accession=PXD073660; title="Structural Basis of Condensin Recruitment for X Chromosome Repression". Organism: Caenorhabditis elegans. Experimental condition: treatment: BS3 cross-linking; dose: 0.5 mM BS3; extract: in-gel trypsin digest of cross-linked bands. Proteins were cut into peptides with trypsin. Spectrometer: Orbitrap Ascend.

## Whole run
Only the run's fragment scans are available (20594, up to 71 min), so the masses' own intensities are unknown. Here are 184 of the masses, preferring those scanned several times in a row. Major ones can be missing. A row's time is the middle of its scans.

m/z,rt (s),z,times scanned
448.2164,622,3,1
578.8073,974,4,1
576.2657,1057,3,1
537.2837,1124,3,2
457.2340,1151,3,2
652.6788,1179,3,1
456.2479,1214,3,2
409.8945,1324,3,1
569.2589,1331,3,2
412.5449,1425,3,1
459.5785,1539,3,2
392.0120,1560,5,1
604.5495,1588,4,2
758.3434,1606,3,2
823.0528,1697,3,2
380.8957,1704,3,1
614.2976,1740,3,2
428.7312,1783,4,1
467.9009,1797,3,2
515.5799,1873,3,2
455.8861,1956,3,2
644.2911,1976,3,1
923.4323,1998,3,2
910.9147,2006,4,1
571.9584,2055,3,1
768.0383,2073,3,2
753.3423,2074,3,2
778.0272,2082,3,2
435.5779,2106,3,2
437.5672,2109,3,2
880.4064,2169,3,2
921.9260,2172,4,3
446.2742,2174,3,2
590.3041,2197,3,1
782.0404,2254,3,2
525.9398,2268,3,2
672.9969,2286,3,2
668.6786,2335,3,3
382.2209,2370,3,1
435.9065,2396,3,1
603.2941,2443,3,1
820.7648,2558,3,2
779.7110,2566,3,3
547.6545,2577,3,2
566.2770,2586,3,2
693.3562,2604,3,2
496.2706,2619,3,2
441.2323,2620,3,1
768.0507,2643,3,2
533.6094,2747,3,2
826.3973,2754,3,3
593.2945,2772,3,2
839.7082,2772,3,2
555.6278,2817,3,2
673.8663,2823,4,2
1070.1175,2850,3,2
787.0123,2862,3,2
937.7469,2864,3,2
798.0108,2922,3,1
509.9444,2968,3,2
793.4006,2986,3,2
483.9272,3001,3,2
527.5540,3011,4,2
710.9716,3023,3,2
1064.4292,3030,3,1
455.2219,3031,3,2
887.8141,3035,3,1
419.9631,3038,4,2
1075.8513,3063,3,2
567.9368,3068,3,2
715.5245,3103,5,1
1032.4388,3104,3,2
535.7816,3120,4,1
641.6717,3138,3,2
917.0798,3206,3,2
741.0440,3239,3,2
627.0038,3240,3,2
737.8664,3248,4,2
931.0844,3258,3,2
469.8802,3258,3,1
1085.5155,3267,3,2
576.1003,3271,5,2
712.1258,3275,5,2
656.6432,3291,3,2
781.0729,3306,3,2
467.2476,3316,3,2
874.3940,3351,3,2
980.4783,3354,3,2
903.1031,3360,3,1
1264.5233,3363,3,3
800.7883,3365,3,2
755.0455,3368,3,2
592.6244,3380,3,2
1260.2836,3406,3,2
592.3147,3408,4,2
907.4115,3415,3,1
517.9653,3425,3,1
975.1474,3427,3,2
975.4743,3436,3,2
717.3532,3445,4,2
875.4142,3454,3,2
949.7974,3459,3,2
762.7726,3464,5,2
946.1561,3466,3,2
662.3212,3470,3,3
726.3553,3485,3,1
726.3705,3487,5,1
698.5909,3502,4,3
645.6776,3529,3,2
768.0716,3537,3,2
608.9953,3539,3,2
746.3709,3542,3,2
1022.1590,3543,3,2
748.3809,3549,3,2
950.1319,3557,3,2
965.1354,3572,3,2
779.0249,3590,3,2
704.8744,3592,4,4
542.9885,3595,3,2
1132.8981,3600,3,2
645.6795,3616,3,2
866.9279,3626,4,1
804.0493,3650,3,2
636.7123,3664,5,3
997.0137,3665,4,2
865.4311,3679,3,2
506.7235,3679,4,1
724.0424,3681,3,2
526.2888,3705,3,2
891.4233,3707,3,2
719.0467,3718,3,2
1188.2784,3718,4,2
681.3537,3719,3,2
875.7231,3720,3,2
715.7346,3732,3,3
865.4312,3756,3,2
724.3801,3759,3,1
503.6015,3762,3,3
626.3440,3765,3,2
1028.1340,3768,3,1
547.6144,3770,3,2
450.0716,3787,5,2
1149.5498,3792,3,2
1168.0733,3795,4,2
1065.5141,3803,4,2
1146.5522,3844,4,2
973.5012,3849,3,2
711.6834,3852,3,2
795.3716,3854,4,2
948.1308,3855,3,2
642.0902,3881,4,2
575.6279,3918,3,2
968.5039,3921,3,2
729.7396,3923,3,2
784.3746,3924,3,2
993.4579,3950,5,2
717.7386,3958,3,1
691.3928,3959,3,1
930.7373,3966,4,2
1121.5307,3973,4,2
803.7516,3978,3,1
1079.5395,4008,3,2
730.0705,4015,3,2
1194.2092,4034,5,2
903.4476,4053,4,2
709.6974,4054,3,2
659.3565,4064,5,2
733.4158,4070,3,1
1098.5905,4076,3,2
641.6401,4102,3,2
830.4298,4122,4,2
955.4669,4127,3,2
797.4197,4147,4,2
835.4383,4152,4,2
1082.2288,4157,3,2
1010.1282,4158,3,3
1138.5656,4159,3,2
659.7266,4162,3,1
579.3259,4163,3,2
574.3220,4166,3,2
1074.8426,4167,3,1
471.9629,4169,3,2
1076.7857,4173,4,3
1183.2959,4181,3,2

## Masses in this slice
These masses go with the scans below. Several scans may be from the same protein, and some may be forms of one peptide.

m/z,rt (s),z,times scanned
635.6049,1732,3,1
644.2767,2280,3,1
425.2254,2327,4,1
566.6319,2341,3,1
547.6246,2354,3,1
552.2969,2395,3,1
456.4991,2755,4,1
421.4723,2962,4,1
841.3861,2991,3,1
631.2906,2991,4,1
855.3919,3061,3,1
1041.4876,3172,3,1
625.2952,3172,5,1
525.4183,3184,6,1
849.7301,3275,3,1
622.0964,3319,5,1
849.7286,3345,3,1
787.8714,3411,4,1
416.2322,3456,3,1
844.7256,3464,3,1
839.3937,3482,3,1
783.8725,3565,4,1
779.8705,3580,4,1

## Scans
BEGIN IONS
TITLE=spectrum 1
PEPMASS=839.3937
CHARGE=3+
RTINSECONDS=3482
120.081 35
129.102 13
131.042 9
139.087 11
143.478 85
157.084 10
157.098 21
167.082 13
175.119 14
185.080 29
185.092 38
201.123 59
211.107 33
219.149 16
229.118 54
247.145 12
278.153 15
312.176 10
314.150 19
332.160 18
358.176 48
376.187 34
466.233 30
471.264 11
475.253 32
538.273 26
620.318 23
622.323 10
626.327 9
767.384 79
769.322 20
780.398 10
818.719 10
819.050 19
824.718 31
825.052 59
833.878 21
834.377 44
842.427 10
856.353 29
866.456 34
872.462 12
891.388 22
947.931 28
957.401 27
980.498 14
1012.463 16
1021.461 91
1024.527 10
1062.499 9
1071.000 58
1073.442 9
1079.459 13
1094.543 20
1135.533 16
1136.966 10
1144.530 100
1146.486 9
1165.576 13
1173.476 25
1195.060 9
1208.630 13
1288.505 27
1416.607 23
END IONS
Matches: {"(+26)-TTFVFLDHLKDTDTSGMDSTMK": 0.60, "another sequence or form": 0.40}
Source protein: Chromosome condensation protein dpy-27 (dpy-27, P48996), if the peptide is right
Peaks accounted for: imm(F) at 120.081, y1-H2O at 129.102, a2 at 201.123, b2-H2O at 211.107, internal-FV-CO at 219.149, b2 at 229.118, internal-FV at 247.145, y2 at 278.153, b3-H2O at 358.176, b3 at 376.187, y4 at 466.233, b4 at 475.253, b5 at 622.323, y7 at 769.322, b13^2 at 780.398, y15^2 at 833.878, y8 at 856.353, y16^2 at 891.388, y17^2 at 947.931, y9 at 957.401, y18-H2O^2 at 1012.463, y18^2 at 1021.461, y19^2 at 1071.000, y20-H2O^2 at 1135.533, y20^2 at 1144.530, y11 at 1173.476, y21^2 at 1195.060, y12 at 1288.505, y13 at 1416.607

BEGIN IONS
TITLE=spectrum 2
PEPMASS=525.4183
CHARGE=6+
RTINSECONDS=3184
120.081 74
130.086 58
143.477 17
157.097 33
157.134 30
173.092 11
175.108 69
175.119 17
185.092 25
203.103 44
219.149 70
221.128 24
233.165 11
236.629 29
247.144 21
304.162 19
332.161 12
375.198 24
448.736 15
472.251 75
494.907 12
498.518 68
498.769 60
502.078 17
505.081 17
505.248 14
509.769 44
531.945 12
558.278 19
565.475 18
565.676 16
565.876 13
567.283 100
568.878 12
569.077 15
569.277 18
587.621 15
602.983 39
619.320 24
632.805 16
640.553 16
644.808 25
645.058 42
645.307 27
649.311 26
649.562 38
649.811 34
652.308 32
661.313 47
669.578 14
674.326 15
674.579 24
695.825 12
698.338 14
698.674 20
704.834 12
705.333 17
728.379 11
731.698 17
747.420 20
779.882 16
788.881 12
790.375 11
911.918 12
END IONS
Matches: not identified

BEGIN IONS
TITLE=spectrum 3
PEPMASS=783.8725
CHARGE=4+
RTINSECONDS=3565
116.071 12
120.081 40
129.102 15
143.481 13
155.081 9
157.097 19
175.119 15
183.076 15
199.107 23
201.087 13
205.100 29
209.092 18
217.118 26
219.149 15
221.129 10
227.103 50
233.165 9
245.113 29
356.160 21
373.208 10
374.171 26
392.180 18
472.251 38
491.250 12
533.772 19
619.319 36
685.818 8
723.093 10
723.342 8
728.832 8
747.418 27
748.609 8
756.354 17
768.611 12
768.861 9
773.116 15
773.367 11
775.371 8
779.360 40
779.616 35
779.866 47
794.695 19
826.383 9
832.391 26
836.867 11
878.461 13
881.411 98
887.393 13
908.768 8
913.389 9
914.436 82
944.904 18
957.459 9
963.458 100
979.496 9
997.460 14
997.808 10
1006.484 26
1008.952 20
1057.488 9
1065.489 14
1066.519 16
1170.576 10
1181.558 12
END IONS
Matches: {"(ac)-TTFVFLDHLKDTDTSGMDSTMKFPAER": 0.85, "another sequence or form": 0.15}
Source protein: Chromosome condensation protein dpy-27 (dpy-27, P48996)
Peaks accounted for: a1 at 116.071, imm(F) at 120.081, y1 at 175.119, internal-AE-H2O at 183.076, internal-AE at 201.087, a2 at 217.118, b2-H2O at 227.103, b2 at 245.113, b3-H2O at 374.171, b3 at 392.180, y4 at 472.251, b4 at 491.250, y9^2 at 533.772, y5 at 619.319, y13^2 at 728.832, y6 at 747.418, y20^3 at 756.354, y14^2 at 779.360, parent-NH3^4 at 779.616, parent-NH3^4 M+1 at 779.866, y21^3 at 794.695, y22^3 at 832.391, y15^2 at 836.867, y7 at 878.461, y23^3 at 881.411, y16^2 at 887.393, y24^3 at 914.436, y17^2 at 944.904, y25^3 at 963.458, y8 at 979.496, y18^2 at 1008.952, y19^2 at 1065.489, y10 at 1181.558

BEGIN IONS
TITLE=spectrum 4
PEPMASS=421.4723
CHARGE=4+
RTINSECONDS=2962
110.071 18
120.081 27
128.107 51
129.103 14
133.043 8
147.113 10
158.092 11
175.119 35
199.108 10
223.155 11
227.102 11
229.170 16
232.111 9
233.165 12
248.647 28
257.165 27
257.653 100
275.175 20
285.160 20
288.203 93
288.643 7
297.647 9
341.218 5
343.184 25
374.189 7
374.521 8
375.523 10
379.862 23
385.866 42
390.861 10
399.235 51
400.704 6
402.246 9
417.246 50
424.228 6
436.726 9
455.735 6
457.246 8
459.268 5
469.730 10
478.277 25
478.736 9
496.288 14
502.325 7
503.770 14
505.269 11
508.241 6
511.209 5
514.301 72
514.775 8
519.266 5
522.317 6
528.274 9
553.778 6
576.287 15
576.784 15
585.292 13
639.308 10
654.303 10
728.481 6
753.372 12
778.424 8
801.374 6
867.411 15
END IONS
Matches: {"(ac)-LFDKIHC(cam)VNPEIR": 0.90}
Source protein: Chromosome condensation protein dpy-27 (dpy-27, P48996)
Peaks accounted for: imm(H) at 110.071, imm(F) at 120.081, a1 at 128.107, imm(C(cam)) at 133.043, y1-NH3 at 158.092, y1 at 175.119, internal-PE-CO at 199.108, internal-PE at 227.102, y4-H2O^2 at 248.647, y4^2 at 257.653, a2 at 275.175, b2-H2O at 285.160, y2 at 288.203, y9^3 at 379.862, y3-H2O at 399.235, y3 at 417.246, b7-H2O^2 at 469.730, b7^2 at 478.736, y4-H2O at 496.288, internal-HC(cam)VN at 511.209, y4 at 514.301, b8-H2O^2 at 519.266, b8^2 at 528.274, b9-H2O^2 at 576.287, b9-NH3^2 at 576.784, b9^2 at 585.292, b6-H2O at 778.424

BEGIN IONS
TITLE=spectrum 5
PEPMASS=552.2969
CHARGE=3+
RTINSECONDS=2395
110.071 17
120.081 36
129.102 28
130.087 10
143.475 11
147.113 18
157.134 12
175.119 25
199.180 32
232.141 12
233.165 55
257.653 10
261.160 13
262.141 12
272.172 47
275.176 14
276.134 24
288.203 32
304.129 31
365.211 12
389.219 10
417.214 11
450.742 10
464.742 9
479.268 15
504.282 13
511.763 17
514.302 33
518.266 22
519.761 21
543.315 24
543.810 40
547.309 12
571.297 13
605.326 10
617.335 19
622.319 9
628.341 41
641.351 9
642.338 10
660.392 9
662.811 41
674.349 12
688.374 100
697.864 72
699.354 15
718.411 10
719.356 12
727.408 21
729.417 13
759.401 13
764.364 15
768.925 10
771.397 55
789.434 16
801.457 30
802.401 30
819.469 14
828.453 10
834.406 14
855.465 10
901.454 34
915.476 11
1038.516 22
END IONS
Compared with scan 4, the neutral mass is about 27.99 Da lighter. Recurring here: scan 4's y1, y2, y4 and y4^2. Moved by the same mass, divided by the ion's charge: scan 4's b7^2 to 464.742, b9^2 to 571.297.
Matches: {"LFDKIHC(pam)VNPEIR": 0.90}
Source protein: Chromosome condensation protein dpy-27 (dpy-27, P48996)
Peaks accounted for: imm(H) at 110.071, imm(F) at 120.081, y1 at 175.119, a2 at 233.165, y4^2 at 257.653, b2 at 261.160, y2 at 288.203, b7^2 at 464.742, b4 at 504.282, y4 at 514.302, y8^2 at 519.761, b9^2 at 571.297, y5 at 628.341, y11^2 at 697.864, y6 at 727.408, y12^2 at 771.397, y7 at 901.454, y8 at 1038.516

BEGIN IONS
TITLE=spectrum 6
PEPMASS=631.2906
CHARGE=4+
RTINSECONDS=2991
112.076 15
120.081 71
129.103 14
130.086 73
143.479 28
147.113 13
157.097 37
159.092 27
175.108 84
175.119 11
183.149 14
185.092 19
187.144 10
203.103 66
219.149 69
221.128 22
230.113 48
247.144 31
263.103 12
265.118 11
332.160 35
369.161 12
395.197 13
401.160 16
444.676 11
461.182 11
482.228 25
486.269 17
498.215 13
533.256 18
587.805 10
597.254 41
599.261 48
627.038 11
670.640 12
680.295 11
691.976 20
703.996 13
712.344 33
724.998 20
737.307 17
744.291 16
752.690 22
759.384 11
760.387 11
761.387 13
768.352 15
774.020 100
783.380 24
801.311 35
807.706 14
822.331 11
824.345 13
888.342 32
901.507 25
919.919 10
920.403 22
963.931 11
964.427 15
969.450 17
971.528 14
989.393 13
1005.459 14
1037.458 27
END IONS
Matches: {"TTFVFLDHLKDTDTSGM(ox)DSTM(ox)K": 0.99}
Source protein: Chromosome condensation protein dpy-27 (dpy-27, P48996)
Peaks accounted for: imm(F) at 120.081, y1-H2O at 129.103, y1-NH3 at 130.086, y1 at 147.113, a2 at 175.108, b2-H2O at 185.092, b2 at 203.103, internal-FV-CO at 219.149, internal-FV at 247.144, b3-H2O at 332.160, y7-CH4SO^2 at 369.161, y3 at 395.197, y7^2 at 401.160, y8^2 at 444.676, y4 at 482.228, y5-CH4SO at 533.256, y5 at 597.254, parent-NH3^4 at 627.038, y6-CH4SO at 680.295, y18^3 at 691.976, y19^3 at 724.998, y6 at 744.291, y20^3 at 774.020, y7 at 801.311, y21^3 at 807.706, y8-CH4SO at 824.345, y8 at 888.342, y17^2 at 963.931, y17^2 M+1 at 964.427, y9 at 989.393, y18-CH4SO^2 at 1005.459, y18^2 at 1037.458

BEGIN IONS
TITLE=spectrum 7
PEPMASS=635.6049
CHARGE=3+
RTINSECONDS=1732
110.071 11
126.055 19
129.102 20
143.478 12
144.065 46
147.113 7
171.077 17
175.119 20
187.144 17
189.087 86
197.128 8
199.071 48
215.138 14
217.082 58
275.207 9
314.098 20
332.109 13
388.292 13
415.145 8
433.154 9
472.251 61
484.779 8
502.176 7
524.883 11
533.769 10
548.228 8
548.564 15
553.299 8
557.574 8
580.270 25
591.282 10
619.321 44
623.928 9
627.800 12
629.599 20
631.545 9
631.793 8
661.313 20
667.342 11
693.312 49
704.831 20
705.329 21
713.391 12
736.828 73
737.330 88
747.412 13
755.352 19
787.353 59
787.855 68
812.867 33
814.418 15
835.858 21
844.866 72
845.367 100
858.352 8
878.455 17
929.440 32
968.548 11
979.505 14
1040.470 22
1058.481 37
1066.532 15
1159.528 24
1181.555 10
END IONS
Compared with scan 3, this peptide measures about 1227.67 Da lighter. Recurring here: that scan's y1, y4, y5, y6, y7, y8, y9^2 and y10.
Matches: {"DTDTSGM(ox)DSTMKFPAER": 0.99}
Source protein: Chromosome condensation protein dpy-27 (dpy-27, P48996)
Peaks accounted for: y1 at 175.119, a2 at 189.087, b2-H2O at 199.071, b2 at 217.082, b3-H2O at 314.098, b3 at 332.109, b4-H2O at 415.145, b4 at 433.154, y4 at 472.251, b5-H2O at 502.176, y9^2 at 533.769, y10^2 at 591.282, y5 at 619.321, parent-H2O^3 at 629.599, y12-CH4SO^2 at 661.313, y12^2 at 693.312, y13-CH4SO^2 at 704.831, y13-CH4SO^2 M+1 at 705.329, y13^2 at 736.828, y13^2 M+1 at 737.330, y6 at 747.412, y14-CH4SO^2 at 755.352, y14^2 at 787.353, y14^2 M+1 at 787.855, y15-CH4SO^2 at 812.867, y15-H2O^2 at 835.858, y15^2 at 844.866, y15^2 M+1 at 845.367, y7 at 878.455, y8 at 979.505, y9 at 1066.532, y10 at 1181.555

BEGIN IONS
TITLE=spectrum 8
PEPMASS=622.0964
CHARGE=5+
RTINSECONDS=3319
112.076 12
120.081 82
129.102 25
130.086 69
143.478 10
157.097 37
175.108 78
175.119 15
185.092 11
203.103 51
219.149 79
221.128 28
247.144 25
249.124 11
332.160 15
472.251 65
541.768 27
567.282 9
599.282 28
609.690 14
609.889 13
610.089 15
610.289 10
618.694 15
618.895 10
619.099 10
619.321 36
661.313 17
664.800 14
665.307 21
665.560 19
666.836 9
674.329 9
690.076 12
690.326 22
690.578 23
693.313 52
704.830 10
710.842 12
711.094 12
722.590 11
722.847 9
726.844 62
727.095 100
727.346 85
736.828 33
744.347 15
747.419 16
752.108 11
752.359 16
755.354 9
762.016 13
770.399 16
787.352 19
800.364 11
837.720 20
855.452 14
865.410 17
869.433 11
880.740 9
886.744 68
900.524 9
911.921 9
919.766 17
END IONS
Against scan 6, the neutral mass is about 584.31 Da heavier. Recurring here: scan 6's b2. Moved by the same mass, divided by the ion's charge: that scan's y7^2 to 693.313 (y12^2 here), y8^2 to 736.828 (y13^2 here), y18^3 to 886.744 (y23^3 here), y19^3 to 919.766 (y24^3 here).
Matches: {"TTFVFLDHLKDTDTSGMDSTM(ox)KFPAER": 0.98}
Source protein: Chromosome condensation protein dpy-27 (dpy-27, P48996)
Peaks accounted for: imm(F) at 120.081, a2 at 175.108, y1 at 175.119, b2-H2O at 185.092, b2 at 203.103, internal-FV-CO at 219.149, internal-TF-CO at 221.128, internal-FV at 247.144, internal-TF at 249.124, b3-H2O at 332.160, y4 at 472.251, y9^2 at 541.768, y10-CH4SO^2 at 567.282, y10^2 at 599.282, parent-NH3^5 at 618.694, parent-NH3^5 M+1 at 618.895, parent-NH3^5 M+2 at 619.099, y5 at 619.321, y12-CH4SO^2 at 661.313, y11^2 at 664.800, y11^2 M+1 at 665.307, y12^2 at 693.313, y13-CH4SO^2 at 704.830, y13^2 at 736.828, y6 at 747.419, y14-CH4SO^2 at 755.354, y14^2 at 787.352, y22^3 at 837.720, y23^3 at 886.744, y24^3 at 919.766

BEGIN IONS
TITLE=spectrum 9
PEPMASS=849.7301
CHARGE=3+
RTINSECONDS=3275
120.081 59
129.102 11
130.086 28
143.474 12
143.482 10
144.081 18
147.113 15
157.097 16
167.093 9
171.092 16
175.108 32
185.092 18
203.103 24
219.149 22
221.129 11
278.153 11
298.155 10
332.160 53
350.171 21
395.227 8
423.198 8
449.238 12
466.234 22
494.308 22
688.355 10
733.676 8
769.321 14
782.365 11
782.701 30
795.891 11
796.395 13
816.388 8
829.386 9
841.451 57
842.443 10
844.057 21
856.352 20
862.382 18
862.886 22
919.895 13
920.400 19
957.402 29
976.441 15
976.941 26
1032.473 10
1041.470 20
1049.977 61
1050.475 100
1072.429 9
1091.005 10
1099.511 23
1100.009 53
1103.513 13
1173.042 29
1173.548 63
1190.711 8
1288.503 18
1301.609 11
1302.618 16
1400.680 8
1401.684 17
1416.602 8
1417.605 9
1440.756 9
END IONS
Relative to scan 6, this peptide measures about 25.04 Da heavier. Recurring here: scan 6's b2 and y1. Moved by the same mass, divided by the ion's charge: that scan's y6 to 769.321 (y7 here), y17^2 to 976.441, y18^2 to 1049.977, y20^3 to 782.365.
Matches: {"TTFVFLDH(cam)LKDTDTSGMDSTMK": 0.65, "TTFVFLDHLK(cam)DTDTSGMDSTMK": 0.05, "another sequence or form": 0.30}
The site of the modification is ambiguous.
Source protein: Chromosome condensation protein dpy-27 (dpy-27, P48996), if the peptide is right
Peaks accounted for (top candidate): imm(F) at 120.081, y1-H2O at 129.102, y1-NH3 at 130.086, y1 at 147.113, a2 at 175.108, b2-H2O at 185.092, b2 at 203.103, y2 at 278.153, b3-H2O at 332.160, b3 at 350.171, internal-LDH(cam) at 423.198, b4 at 449.238, y4 at 466.234, y7 at 769.321, y20^3 at 782.365, b13^2 at 795.891, b13^2 M+1 at 796.395, parent-NH3^3 at 844.057, y8 at 856.352, y15^2 at 862.382, y15^2 M+1 at 862.886, y16^2 at 919.895, y16^2 M+1 at 920.400, y9 at 957.402, y17^2 at 976.441, y17^2 M+1 at 976.941, b18-H2O^2 at 1032.473, b18^2 at 1041.470, y18^2 at 1049.977, y18^2 M+1 at 1050.475, y10 at 1072.429, y19-NH3^2 at 1091.005, y19^2 at 1099.511, y19^2 M+1 at 1100.009, y20^2 at 1173.042, y20^2 M+1 at 1173.548, y12 at 1288.503, y13 at 1416.602, y13 M+1 at 1417.605

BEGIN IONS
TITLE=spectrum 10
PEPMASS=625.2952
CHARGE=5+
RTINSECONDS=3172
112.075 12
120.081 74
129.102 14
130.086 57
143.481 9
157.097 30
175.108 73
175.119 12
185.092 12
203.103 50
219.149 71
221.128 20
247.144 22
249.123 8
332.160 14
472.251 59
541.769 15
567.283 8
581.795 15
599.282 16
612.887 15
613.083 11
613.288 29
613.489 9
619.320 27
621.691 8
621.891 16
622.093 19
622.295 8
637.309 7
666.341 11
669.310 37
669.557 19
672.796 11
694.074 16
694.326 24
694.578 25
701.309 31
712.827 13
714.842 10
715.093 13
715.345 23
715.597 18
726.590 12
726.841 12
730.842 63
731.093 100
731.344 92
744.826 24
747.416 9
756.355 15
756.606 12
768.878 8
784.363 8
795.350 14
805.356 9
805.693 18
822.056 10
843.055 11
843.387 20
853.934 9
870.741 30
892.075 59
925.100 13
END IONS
Compared with scan 8, this peptide measures about 15.99 Da heavier. Recurring here: that scan's b2, y1, y4, y5, y6, y9^2 and y10^2. Moved by the same mass, divided by the ion's charge: that scan's y11^2 to 672.796, y12^2 to 701.309, y13^2 to 744.826, y14^2 to 795.350, y22^3 to 843.055.
Matches: {"TTFVFLDHLKDTDTSGM(ox)DSTM(ox)KFPAER": 0.99}
Source protein: Chromosome condensation protein dpy-27 (dpy-27, P48996)
Peaks accounted for: imm(F) at 120.081, a2 at 175.108, y1 at 175.119, b2-H2O at 185.092, b2 at 203.103, b3-H2O at 332.160, y4 at 472.251, y9^2 at 541.769, y10-CH4SO^2 at 567.283, y10^2 at 599.282, y5 at 619.320, parent-H2O^5 at 621.691, parent-NH3^5 at 621.891, parent-NH3^5 M+1 at 622.093, parent-NH3^5 M+2 at 622.295, y12-CH4SO^2 at 669.310, y11^2 at 672.796, y12^2 at 701.309, y13-CH4SO^2 at 712.827, y13^2 at 744.826, y6 at 747.416, y14^2 at 795.350, y21^3 at 805.356, y21^3 M+1 at 805.693, y22^3 at 843.055, y22^3 M+1 at 843.387, y23^3 at 892.075, y24^3 at 925.100

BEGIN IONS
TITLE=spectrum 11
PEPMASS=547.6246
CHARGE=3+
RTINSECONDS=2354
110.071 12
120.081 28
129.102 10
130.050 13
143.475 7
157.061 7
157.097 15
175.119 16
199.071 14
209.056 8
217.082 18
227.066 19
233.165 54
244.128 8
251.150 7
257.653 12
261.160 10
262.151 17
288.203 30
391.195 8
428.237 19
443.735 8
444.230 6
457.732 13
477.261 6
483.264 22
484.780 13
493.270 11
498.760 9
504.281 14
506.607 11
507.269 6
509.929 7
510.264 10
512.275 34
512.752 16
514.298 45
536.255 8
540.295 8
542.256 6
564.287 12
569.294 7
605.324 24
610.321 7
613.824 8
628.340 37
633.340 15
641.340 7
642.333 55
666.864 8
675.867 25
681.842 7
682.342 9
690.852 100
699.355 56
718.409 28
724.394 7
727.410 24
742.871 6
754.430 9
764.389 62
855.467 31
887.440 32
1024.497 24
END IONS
Relative to scan 5, the neutral mass is about 14.02 Da lighter. Shared peaks include scan 5's b2, b4, y1, y2, y4, y4^2, y5 and y6. Moved by the same mass, divided by the ion's charge: that scan's b7^2 to 457.732, b9^2 to 564.287, y7 to 887.440, y8 to 1024.497, y8^2 to 512.752.
Matches: {"LFDKIHC(cam)VNPEIR": 0.99}
Source protein: Chromosome condensation protein dpy-27 (dpy-27, P48996)
Peaks accounted for: imm(H) at 110.071, imm(F) at 120.081, y1 at 175.119, a2 at 233.165, b4-NH3^2 at 244.128, internal-IH at 251.150, y4^2 at 257.653, b2 at 261.160, y2 at 288.203, internal-FDK at 391.195, b7^2 at 457.732, b4 at 504.281, b8^2 at 507.269, y12^3 at 509.929, y12^3 M+1 at 510.264, y8^2 at 512.752, y4 at 514.298, b9^2 at 564.287, y9^2 at 569.294, y5 at 628.340, y10^2 at 633.340, y11-NH3^2 at 682.342, y11^2 at 690.852, y6 at 727.410, b6 at 754.430, y12^2 at 764.389, y7 at 887.440, y8 at 1024.497

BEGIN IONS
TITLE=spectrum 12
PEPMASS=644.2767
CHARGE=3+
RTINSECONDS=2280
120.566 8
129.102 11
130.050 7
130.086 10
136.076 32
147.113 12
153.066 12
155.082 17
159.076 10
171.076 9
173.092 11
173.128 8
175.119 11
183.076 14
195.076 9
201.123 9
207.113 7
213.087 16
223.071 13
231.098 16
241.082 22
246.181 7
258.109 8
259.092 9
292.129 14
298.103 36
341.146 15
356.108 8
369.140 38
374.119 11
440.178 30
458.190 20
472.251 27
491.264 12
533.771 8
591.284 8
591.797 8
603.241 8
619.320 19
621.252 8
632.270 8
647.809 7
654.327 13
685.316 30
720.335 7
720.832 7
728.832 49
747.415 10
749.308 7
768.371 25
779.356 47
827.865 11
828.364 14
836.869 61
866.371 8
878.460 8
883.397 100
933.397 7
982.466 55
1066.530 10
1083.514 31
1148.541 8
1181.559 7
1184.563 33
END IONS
Against scan 3, the neutral mass is about 1201.65 Da lighter. Shared peaks include scan 3's y5, y6, y7, y9^2, y10, y13^2, y14^2 and y15^2.
Matches: {"(ac)-DTDTSGMDSTMKFPAER": 0.70, "another sequence or form": 0.30}
Source protein: Chromosome condensation protein dpy-27 (dpy-27, P48996), if the peptide is right
Peaks accounted for: a1 at 130.050, y1 at 175.119, a2 at 231.098, b2-H2O at 241.082, b2 at 259.092, b3-H2O at 356.108, b3 at 374.119, y4 at 472.251, y9^2 at 533.771, y10^2 at 591.284, y5 at 619.320, y12^2 at 685.316, y13^2 at 728.832, y6 at 747.415, y14^2 at 779.356, y15-H2O^2 at 827.865, y15-H2O^2 M+1 at 828.364, y15^2 at 836.869, y7 at 878.460, y9 at 1066.530, y10 at 1181.559

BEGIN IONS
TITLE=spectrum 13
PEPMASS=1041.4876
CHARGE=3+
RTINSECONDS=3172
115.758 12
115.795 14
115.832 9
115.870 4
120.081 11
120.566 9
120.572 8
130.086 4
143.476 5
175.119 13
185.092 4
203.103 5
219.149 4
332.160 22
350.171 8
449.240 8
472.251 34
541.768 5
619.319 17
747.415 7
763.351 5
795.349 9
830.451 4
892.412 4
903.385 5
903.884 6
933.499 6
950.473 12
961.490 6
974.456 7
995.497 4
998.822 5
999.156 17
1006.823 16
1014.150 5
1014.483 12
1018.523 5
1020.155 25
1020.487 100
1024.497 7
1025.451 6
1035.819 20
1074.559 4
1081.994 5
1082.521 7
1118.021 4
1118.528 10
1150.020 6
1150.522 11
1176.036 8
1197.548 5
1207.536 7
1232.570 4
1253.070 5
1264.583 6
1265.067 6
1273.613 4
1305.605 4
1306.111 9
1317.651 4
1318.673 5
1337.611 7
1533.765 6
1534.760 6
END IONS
Same neutral mass as scan 10, at another charge and at about the same time. The peaks in common include that scan's b2, y1, y4, y5, y6, y9^2 and y14^2.
Matches: {"TTFVFLDHLKDTDTSGM(ox)DSTM(ox)KFPAER": 0.99}
Source protein: Chromosome condensation protein dpy-27 (dpy-27, P48996)
Peaks accounted for: imm(F) at 120.081, y1 at 175.119, b2-H2O at 185.092, b2 at 203.103, b3-H2O at 332.160, b3 at 350.171, b4 at 449.240, y4 at 472.251, y9^2 at 541.768, y5 at 619.319, y6 at 747.415, y14-CH4SO^2 at 763.351, y14^2 at 795.349, y7-CH4SO at 830.451, y16^2 at 903.385, y16^2 M+1 at 903.884, y8 at 995.497, parent-CH4SO^3 at 1020.155, parent-NH3^3 at 1035.819, b9 at 1074.559, y9 at 1082.521, y20-CH4SO^2 at 1118.021, y20-CH4SO^2 M+1 at 1118.528, y20^2 at 1150.020, y20^2 M+1 at 1150.522, y10 at 1197.548, y21^2 at 1207.536, y23-CH4SO^2 at 1305.605, y23-CH4SO^2 M+1 at 1306.111, y23^2 at 1337.611, b13 at 1533.765, b13 M+1 at 1534.760

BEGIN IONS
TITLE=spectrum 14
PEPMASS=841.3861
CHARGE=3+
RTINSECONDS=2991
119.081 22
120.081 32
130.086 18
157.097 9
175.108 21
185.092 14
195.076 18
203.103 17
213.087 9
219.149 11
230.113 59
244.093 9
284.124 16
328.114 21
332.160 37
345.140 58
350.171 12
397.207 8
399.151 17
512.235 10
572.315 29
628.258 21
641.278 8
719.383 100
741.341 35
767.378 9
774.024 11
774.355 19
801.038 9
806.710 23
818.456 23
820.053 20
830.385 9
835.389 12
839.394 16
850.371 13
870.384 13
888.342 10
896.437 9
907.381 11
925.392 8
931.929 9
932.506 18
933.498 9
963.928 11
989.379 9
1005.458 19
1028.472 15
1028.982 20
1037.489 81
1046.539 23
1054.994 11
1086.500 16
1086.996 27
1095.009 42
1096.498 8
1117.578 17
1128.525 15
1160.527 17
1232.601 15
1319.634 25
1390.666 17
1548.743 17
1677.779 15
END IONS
The same neutral mass as scan 6, in a different charge state and at about the same time. Shared peaks include that scan's b2, y8, y17^2 and y20^3.
Matches: {"TTFVFLDHLKDTDTSGM(ox)DSTM(ox)K": 0.90}
Source protein: Chromosome condensation protein dpy-27 (dpy-27, P48996)
Peaks accounted for: imm(F) at 120.081, y1-NH3 at 130.086, a2 at 175.108, b2-H2O at 185.092, b2 at 203.103, b3-H2O at 332.160, b3 at 350.171, b13^2 at 767.378, y20^3 at 774.024, y20^3 M+1 at 774.355, parent-CH4SO^3 at 820.053, parent-H2O^3 at 835.389, y8 at 888.342, y16^2 at 907.381, y9-CH4SO at 925.392, y17-CH4SO^2 at 931.929, y17^2 at 963.928, y19-CH4SO^2 at 1054.994, y19^2 at 1086.996, y20-CH4SO^2 at 1128.525, y20^2 at 1160.527

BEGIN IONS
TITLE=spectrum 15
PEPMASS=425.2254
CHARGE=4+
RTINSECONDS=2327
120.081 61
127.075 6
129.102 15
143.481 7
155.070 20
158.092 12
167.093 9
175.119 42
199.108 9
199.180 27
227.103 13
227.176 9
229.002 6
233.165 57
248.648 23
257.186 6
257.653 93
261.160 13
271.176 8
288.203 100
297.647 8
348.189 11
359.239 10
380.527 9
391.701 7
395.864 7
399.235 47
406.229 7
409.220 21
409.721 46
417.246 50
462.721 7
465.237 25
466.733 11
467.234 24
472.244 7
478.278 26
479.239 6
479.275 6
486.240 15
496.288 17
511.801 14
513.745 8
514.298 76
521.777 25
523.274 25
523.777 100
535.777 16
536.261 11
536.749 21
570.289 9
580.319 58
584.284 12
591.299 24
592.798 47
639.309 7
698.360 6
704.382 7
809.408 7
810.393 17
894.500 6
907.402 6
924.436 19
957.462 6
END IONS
Matches: {"LFDKIH(cam)C(cam)VNPEIR": 0.25, "LFDK(cam)IHC(cam)VNPEIR": 0.25, "(cam)-LFDKIHC(cam)VNPEIR": 0.15, "LFD(cam)KIHC(cam)VNPEIR": 0.10, "another sequence or form": 0.25}
The site of the modification is ambiguous.
Source protein: Chromosome condensation protein dpy-27 (dpy-27, P48996), if the peptide is right
Peaks accounted for (top candidate): imm(F) at 120.081, y1-NH3 at 158.092, y1 at 175.119, internal-PE-CO at 199.108, internal-PE at 227.103, a2 at 233.165, y4-H2O^2 at 248.648, y4^2 at 257.653, b2 at 261.160, y2-NH3 at 271.176, y2 at 288.203, a3 at 348.189, y3-H2O at 399.235, b6^2 at 406.229, y3 at 417.246, b7^2 at 486.240, y4-H2O at 496.288, y4 at 514.298, b8^2 at 535.777, b9-NH3^2 at 584.284, b9^2 at 592.798

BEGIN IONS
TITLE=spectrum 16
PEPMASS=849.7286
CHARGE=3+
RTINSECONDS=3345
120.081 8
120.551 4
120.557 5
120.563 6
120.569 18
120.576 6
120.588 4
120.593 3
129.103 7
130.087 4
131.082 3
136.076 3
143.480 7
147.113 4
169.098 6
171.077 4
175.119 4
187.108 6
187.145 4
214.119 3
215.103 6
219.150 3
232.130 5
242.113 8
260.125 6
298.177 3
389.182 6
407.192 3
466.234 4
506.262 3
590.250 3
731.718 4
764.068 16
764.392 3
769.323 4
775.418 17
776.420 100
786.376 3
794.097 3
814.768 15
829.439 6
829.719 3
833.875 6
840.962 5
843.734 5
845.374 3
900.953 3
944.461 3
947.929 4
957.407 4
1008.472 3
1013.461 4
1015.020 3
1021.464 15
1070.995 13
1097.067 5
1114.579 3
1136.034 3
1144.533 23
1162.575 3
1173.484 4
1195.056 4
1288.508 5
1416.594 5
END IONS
Matches: {"(cam)-TTFVFLDHLKDTDTSGMDSTMK": 0.85, "another sequence or form": 0.15}
Source protein: Chromosome condensation protein dpy-27 (dpy-27, P48996)
Peaks accounted for: imm(F) at 120.081, y1-H2O at 129.103, y1-NH3 at 130.087, a1 at 131.082, y1 at 147.113, a2 at 232.130, b2-H2O at 242.113, b2 at 260.125, b3-H2O at 389.182, b3 at 407.192, y4 at 466.234, b4 at 506.262, y7 at 769.323, y15^2 at 833.875, parent-H2O^3 at 843.734, y17^2 at 947.929, y9 at 957.407, y18^2 at 1021.464, y19^2 at 1070.995, y20^2 at 1144.533, y11 at 1173.484, y21^2 at 1195.056, y12 at 1288.508, y13 at 1416.594

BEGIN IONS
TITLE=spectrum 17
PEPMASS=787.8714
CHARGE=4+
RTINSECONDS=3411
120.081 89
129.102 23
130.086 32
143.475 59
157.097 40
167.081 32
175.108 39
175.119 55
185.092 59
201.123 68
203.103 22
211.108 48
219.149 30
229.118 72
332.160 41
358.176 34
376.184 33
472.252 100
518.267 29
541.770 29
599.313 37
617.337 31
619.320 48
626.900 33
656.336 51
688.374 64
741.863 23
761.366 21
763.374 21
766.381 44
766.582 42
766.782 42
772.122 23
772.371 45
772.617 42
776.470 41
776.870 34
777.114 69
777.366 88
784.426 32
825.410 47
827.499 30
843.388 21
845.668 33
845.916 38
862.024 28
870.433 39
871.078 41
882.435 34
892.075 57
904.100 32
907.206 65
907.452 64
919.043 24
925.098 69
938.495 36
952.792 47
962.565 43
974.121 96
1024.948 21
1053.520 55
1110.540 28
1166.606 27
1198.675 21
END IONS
Matches: {"TTFVFLDHLK(ac)DTDTSGMDSTM(ox)KFPAER": 0.20, "TTFVFLDHLKDTDTSGMDSTM(ox)K(ac)FPAER": 0.05, "another sequence or form": 0.75}
The site of the modification is ambiguous.
Source protein: Chromosome condensation protein dpy-27 (dpy-27, P48996), if the peptide is right
Peaks accounted for (top candidate): imm(F) at 120.081, a2 at 175.108, y1 at 175.119, b2-H2O at 185.092, b2 at 203.103, b3-H2O at 332.160, y3-NH3 at 358.176, internal-FLD at 376.184, y4 at 472.252, y9^2 at 541.770, y5 at 619.320, b15^2 at 882.435

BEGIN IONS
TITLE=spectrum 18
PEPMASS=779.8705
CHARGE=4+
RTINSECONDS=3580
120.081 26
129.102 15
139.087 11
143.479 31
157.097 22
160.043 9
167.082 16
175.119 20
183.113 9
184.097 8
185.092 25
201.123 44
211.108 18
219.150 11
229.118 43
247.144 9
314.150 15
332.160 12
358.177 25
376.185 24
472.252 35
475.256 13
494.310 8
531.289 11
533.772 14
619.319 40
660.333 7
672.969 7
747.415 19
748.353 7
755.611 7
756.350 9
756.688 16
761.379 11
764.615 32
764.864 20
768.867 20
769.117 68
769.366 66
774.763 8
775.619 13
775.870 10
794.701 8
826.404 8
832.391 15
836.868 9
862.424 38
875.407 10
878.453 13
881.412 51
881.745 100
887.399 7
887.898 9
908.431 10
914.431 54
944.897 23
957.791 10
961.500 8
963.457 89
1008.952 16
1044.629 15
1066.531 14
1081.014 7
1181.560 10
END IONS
Against scan 10, this peptide measures about 5.99 Da lighter. Shared peaks include that scan's y1, y4, y5 and y6.
Matches: {"(+26)-TTFVFLDHLKDTDTSGMDSTMKFPAER": 0.85, "another sequence or form": 0.15}
Source protein: Chromosome condensation protein dpy-27 (dpy-27, P48996)
Peaks accounted for: imm(F) at 120.081, y1 at 175.119, a2 at 201.123, b2-H2O at 211.108, internal-FV-CO at 219.150, b2 at 229.118, internal-FV at 247.144, b3-H2O at 358.177, b3 at 376.185, y4 at 472.252, b4 at 475.256, y9^2 at 533.772, y5 at 619.319, y18^3 at 672.969, y6 at 747.415, y20^3 at 756.350, y20^3 M+1 at 756.688, parent-NH3^4 at 775.619, parent-NH3^4 M+1 at 775.870, y21^3 at 794.701, y22^3 at 832.391, y15^2 at 836.868, y7 at 878.453, y23^3 at 881.412, y23^3 M+1 at 881.745, y16^2 at 887.399, y16^2 M+1 at 887.898, y24^3 at 914.431, y17^2 at 944.897, y8-H2O at 961.500, y25^3 at 963.457, y18^2 at 1008.952, y9 at 1066.531, y10 at 1181.560

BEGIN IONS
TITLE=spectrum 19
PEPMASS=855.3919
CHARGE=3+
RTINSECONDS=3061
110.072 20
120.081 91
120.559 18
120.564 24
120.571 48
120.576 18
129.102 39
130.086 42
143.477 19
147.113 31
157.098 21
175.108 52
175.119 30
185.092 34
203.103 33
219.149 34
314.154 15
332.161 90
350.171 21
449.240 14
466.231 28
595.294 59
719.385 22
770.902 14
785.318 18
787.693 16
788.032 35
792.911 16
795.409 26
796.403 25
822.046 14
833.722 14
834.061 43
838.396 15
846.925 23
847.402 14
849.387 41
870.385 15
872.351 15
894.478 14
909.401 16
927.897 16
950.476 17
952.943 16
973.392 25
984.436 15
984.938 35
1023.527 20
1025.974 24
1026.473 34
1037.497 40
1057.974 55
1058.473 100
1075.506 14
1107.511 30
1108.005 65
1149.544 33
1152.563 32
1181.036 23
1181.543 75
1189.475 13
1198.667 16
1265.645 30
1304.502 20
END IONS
Relative to scan 14, the neutral mass is about 42.02 Da heavier. Shared peaks include scan 14's b2 and b3. Moved by the same mass, divided by the ion's charge: scan 14's y17^2 to 984.938, y19^2 to 1108.005, y20^2 to 1181.543.
Matches: {"TTFVFLDHLK(cm)DTDTSGM(ox)DSTMK": 0.65, "another sequence or form": 0.35}
Source protein: Chromosome condensation protein dpy-27 (dpy-27, P48996), if the peptide is right
Peaks accounted for: imm(H) at 110.072, imm(F) at 120.081, y1-H2O at 129.102, y1-NH3 at 130.086, y1 at 147.113, a2 at 175.108, b2-H2O at 185.092, b2 at 203.103, b3-H2O at 332.161, b3 at 350.171, b4 at 449.240, y4 at 466.231, y7 at 785.318, parent-CH4SO^3 at 834.061, b14-NH3^2 at 838.396, b14^2 at 846.925, parent-H2O^3 at 849.387, y8 at 872.351, y9-CH4SO at 909.401, y9 at 973.392, y17^2 at 984.938, y18-CH4SO^2 at 1026.473, y18^2 at 1058.473, y19^2 at 1108.005, y20^2 at 1181.543, y11 at 1189.475, y12 at 1304.502

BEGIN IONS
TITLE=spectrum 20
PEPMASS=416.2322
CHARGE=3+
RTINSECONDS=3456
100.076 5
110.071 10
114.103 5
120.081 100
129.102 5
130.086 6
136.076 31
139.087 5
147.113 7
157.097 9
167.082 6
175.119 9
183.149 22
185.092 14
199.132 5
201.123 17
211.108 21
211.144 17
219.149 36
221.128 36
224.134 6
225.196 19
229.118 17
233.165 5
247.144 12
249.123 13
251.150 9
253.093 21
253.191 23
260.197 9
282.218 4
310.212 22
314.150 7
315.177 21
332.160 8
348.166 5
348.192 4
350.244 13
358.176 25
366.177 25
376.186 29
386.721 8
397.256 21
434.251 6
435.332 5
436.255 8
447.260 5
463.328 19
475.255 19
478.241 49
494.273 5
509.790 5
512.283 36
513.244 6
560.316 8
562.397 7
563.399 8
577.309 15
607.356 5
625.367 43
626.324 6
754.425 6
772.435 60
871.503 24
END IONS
Relative to scan 18, the neutral mass is about 1869.78 Da lighter. The peaks in common include scan 18's b2, b3 and b4.
Matches: {"(+26)-TTFVFLDHLK": 0.90}
Source protein: Chromosome condensation protein dpy-27 (dpy-27, P48996)
Peaks accounted for: a1 at 100.076, imm(H) at 110.071, imm(F) at 120.081, y1-H2O at 129.102, y1-NH3 at 130.086, y1 at 147.113, y3^2 at 199.132, a2 at 201.123, b2-H2O at 211.108, internal-FV-CO at 219.149, internal-TF-CO at 221.128, b2 at 229.118, internal-FV at 247.144, internal-TF at 249.123, internal-HL at 251.150, internal-DH at 253.093, y2 at 260.197, a3 at 348.192, b3-H2O at 358.176, internal-LDH at 366.177, b3 at 376.186, y6^2 at 386.721, y3 at 397.256, y7^2 at 436.255, a4 at 447.260, b4 at 475.255, y4-H2O at 494.273, y8^2 at 509.790, y4 at 512.283, internal-FLDH at 513.244, y9^2 at 560.316, y5-H2O at 607.356, y5 at 625.367, y6-H2O at 754.425, y6 at 772.435, y7 at 871.503

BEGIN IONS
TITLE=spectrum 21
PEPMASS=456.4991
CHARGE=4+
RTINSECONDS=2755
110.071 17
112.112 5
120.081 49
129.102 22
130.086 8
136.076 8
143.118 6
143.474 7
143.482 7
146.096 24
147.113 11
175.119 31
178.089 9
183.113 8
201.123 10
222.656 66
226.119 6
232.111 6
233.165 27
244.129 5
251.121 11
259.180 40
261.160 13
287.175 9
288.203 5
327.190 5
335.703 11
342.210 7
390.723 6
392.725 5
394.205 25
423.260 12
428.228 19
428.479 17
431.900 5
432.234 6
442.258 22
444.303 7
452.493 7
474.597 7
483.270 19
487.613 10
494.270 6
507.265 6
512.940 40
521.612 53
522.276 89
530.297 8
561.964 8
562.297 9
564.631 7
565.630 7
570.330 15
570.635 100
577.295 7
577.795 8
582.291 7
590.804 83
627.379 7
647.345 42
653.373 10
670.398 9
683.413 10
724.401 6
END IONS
Matches: unidentified

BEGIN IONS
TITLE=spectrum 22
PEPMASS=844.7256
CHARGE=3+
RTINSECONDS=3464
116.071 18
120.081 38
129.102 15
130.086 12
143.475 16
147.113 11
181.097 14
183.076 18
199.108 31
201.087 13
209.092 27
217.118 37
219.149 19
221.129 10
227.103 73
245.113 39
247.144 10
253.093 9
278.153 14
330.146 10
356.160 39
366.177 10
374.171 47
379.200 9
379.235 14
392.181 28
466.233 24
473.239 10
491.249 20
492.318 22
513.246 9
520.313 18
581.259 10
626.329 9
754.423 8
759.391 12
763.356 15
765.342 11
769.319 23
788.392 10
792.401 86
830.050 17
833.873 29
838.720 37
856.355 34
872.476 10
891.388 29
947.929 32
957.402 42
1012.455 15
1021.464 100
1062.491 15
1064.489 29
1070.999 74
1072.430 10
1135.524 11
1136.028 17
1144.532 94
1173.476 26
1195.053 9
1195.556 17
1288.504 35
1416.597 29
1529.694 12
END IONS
Compared with scan 16, the neutral mass is about 15.01 Da lighter. Shared peaks include that scan's y12, y13, y15^2, y17^2, y18^2, y19^2, y20^2 and y21^2. Shifted by that mass: scan 16's b2 to 245.113, b3 to 392.181, b4 to 491.249.
Matches: {"(ac)-TTFVFLDHLKDTDTSGMDSTMK": 0.75, "another sequence or form": 0.25}
Source protein: Chromosome condensation protein dpy-27 (dpy-27, P48996), if the peptide is right
Peaks accounted for: a1 at 116.071, imm(F) at 120.081, y1-H2O at 129.102, y1-NH3 at 130.086, y1 at 147.113, y3-H2O^2 at 181.097, a2 at 217.118, internal-FV-CO at 219.149, b2-H2O at 227.103, b2 at 245.113, internal-FV at 247.144, internal-DH at 253.093, y2 at 278.153, internal-LDH at 366.177, b3-H2O at 374.171, y3 at 379.200, b3 at 392.181, y4 at 466.233, b4-H2O at 473.239, b4 at 491.249, internal-FLDH at 513.246, y5 at 581.259, y20^3 at 763.356, y14^2 at 765.342, y7 at 769.319, b13^2 at 788.392, y15^2 at 833.873, parent-H2O^3 at 838.720, y8 at 856.355, y16^2 at 891.388, y17^2 at 947.929, y9 at 957.402, y18-H2O^2 at 1012.455, y18^2 at 1021.464, y19-NH3^2 at 1062.491, y19^2 at 1070.999, y10 at 1072.430, y20-H2O^2 at 1135.524, y20-NH3^2 at 1136.028, y20^2 at 1144.532, y11 at 1173.476, y21^2 at 1195.053, y21^2 M+1 at 1195.556, y12 at 1288.504, y13 at 1416.597, y14 at 1529.694

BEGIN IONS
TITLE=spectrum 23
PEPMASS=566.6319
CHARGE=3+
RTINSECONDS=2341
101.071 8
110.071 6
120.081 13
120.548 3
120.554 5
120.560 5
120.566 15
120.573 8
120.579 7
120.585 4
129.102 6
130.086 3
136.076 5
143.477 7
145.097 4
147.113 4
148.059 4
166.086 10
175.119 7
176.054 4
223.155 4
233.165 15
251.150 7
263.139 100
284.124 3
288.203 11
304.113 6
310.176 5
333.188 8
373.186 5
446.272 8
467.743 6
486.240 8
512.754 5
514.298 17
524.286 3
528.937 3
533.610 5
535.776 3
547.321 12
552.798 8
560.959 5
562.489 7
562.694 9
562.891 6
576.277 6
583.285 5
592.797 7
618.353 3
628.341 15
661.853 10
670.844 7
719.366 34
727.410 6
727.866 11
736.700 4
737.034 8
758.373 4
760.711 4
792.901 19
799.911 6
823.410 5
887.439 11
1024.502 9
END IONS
Compared with scan 11, this peptide measures about 57.02 Da heavier. The peaks in common include that scan's y1, y2, y4, y5, y6, y7, y8 and y8^2. Shifted by that mass, divided by the ion's charge: scan 11's b7^2 to 486.240, b8^2 to 535.776, b9^2 to 592.797, y10^2 to 661.853, y11^2 to 719.366.
Matches: {"LFDK(cam)IHC(cam)VNPEIR": 0.70, "another sequence or form": 0.30}
Source protein: Chromosome condensation protein dpy-27 (dpy-27, P48996), if the peptide is right
Peaks accounted for: imm(H) at 110.071, imm(F) at 120.081, y1 at 175.119, a2 at 233.165, y2 at 288.203, b7^2 at 486.240, y8^2 at 512.754, y4 at 514.298, y12^3 at 528.937, b8^2 at 535.776, parent-NH3^3 at 560.959, b9^2 at 592.797, y5 at 628.341, y10^2 at 661.853, y11^2 at 719.366, y6 at 727.410, y12^2 at 792.901, y7 at 887.439, y8 at 1024.502

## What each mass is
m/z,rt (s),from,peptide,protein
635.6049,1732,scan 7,DTDTSGM(ox)DSTMKFPAER,dpy-27
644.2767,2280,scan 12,(ac)-DTDTSGMDSTMKFPAER (uncertain),"dpy-27, if the peptide is right"
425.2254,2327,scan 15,LFDKIH(cam)C(cam)VNPEIR (only a guess),"dpy-27, if the peptide is right"
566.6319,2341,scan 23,LFDK(cam)IHC(cam)VNPEIR (uncertain),"dpy-27, if the peptide is right"
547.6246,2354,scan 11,LFDKIHC(cam)VNPEIR,dpy-27
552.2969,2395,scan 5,LFDKIHC(pam)VNPEIR,dpy-27
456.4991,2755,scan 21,unknown,-
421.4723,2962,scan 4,(ac)-LFDKIHC(cam)VNPEIR,dpy-27
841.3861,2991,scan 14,TTFVFLDHLKDTDTSGM(ox)DSTM(ox)K,dpy-27
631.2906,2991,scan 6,TTFVFLDHLKDTDTSGM(ox)DSTM(ox)K,dpy-27
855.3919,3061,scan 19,TTFVFLDHLK(cm)DTDTSGM(ox)DSTMK (uncertain),"dpy-27, if the peptide is right"
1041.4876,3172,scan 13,TTFVFLDHLKDTDTSGM(ox)DSTM(ox)KFPAER,dpy-27
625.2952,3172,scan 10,TTFVFLDHLKDTDTSGM(ox)DSTM(ox)KFPAER,dpy-27
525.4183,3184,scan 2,unknown,-
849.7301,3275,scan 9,TTFVFLDH(cam)LKDTDTSGMDSTMK (uncertain),"dpy-27, if the peptide is right"
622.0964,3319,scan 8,TTFVFLDHLKDTDTSGMDSTM(ox)KFPAER,dpy-27
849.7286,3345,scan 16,(cam)-TTFVFLDHLKDTDTSGMDSTMK,dpy-27
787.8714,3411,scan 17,TTFVFLDHLK(ac)DTDTSGMDSTM(ox)KFPAER (only a guess),"dpy-27, if the peptide is right"
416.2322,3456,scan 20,(+26)-TTFVFLDHLK,dpy-27
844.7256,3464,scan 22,(ac)-TTFVFLDHLKDTDTSGMDSTMK (uncertain),"dpy-27, if the peptide is right"
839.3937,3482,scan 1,(+26)-TTFVFLDHLKDTDTSGMDSTMK (uncertain),"dpy-27, if the peptide is right"
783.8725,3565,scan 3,(ac)-TTFVFLDHLKDTDTSGMDSTMKFPAER,dpy-27
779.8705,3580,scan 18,(+26)-TTFVFLDHLKDTDTSGMDSTMKFPAER,dpy-27

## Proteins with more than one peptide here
- Scans 3, 4, 5, 6, 7, 8, 10, 11, 13, 14, 16, 18 and 20: 5 peptides of Chromosome condensation protein dpy-27 (dpy-27, P48996). These scans cover residues 675-714 of its 1469 residues. Scans 1, 9, 12, 15, 17, 19, 22 and 23 may belong here too.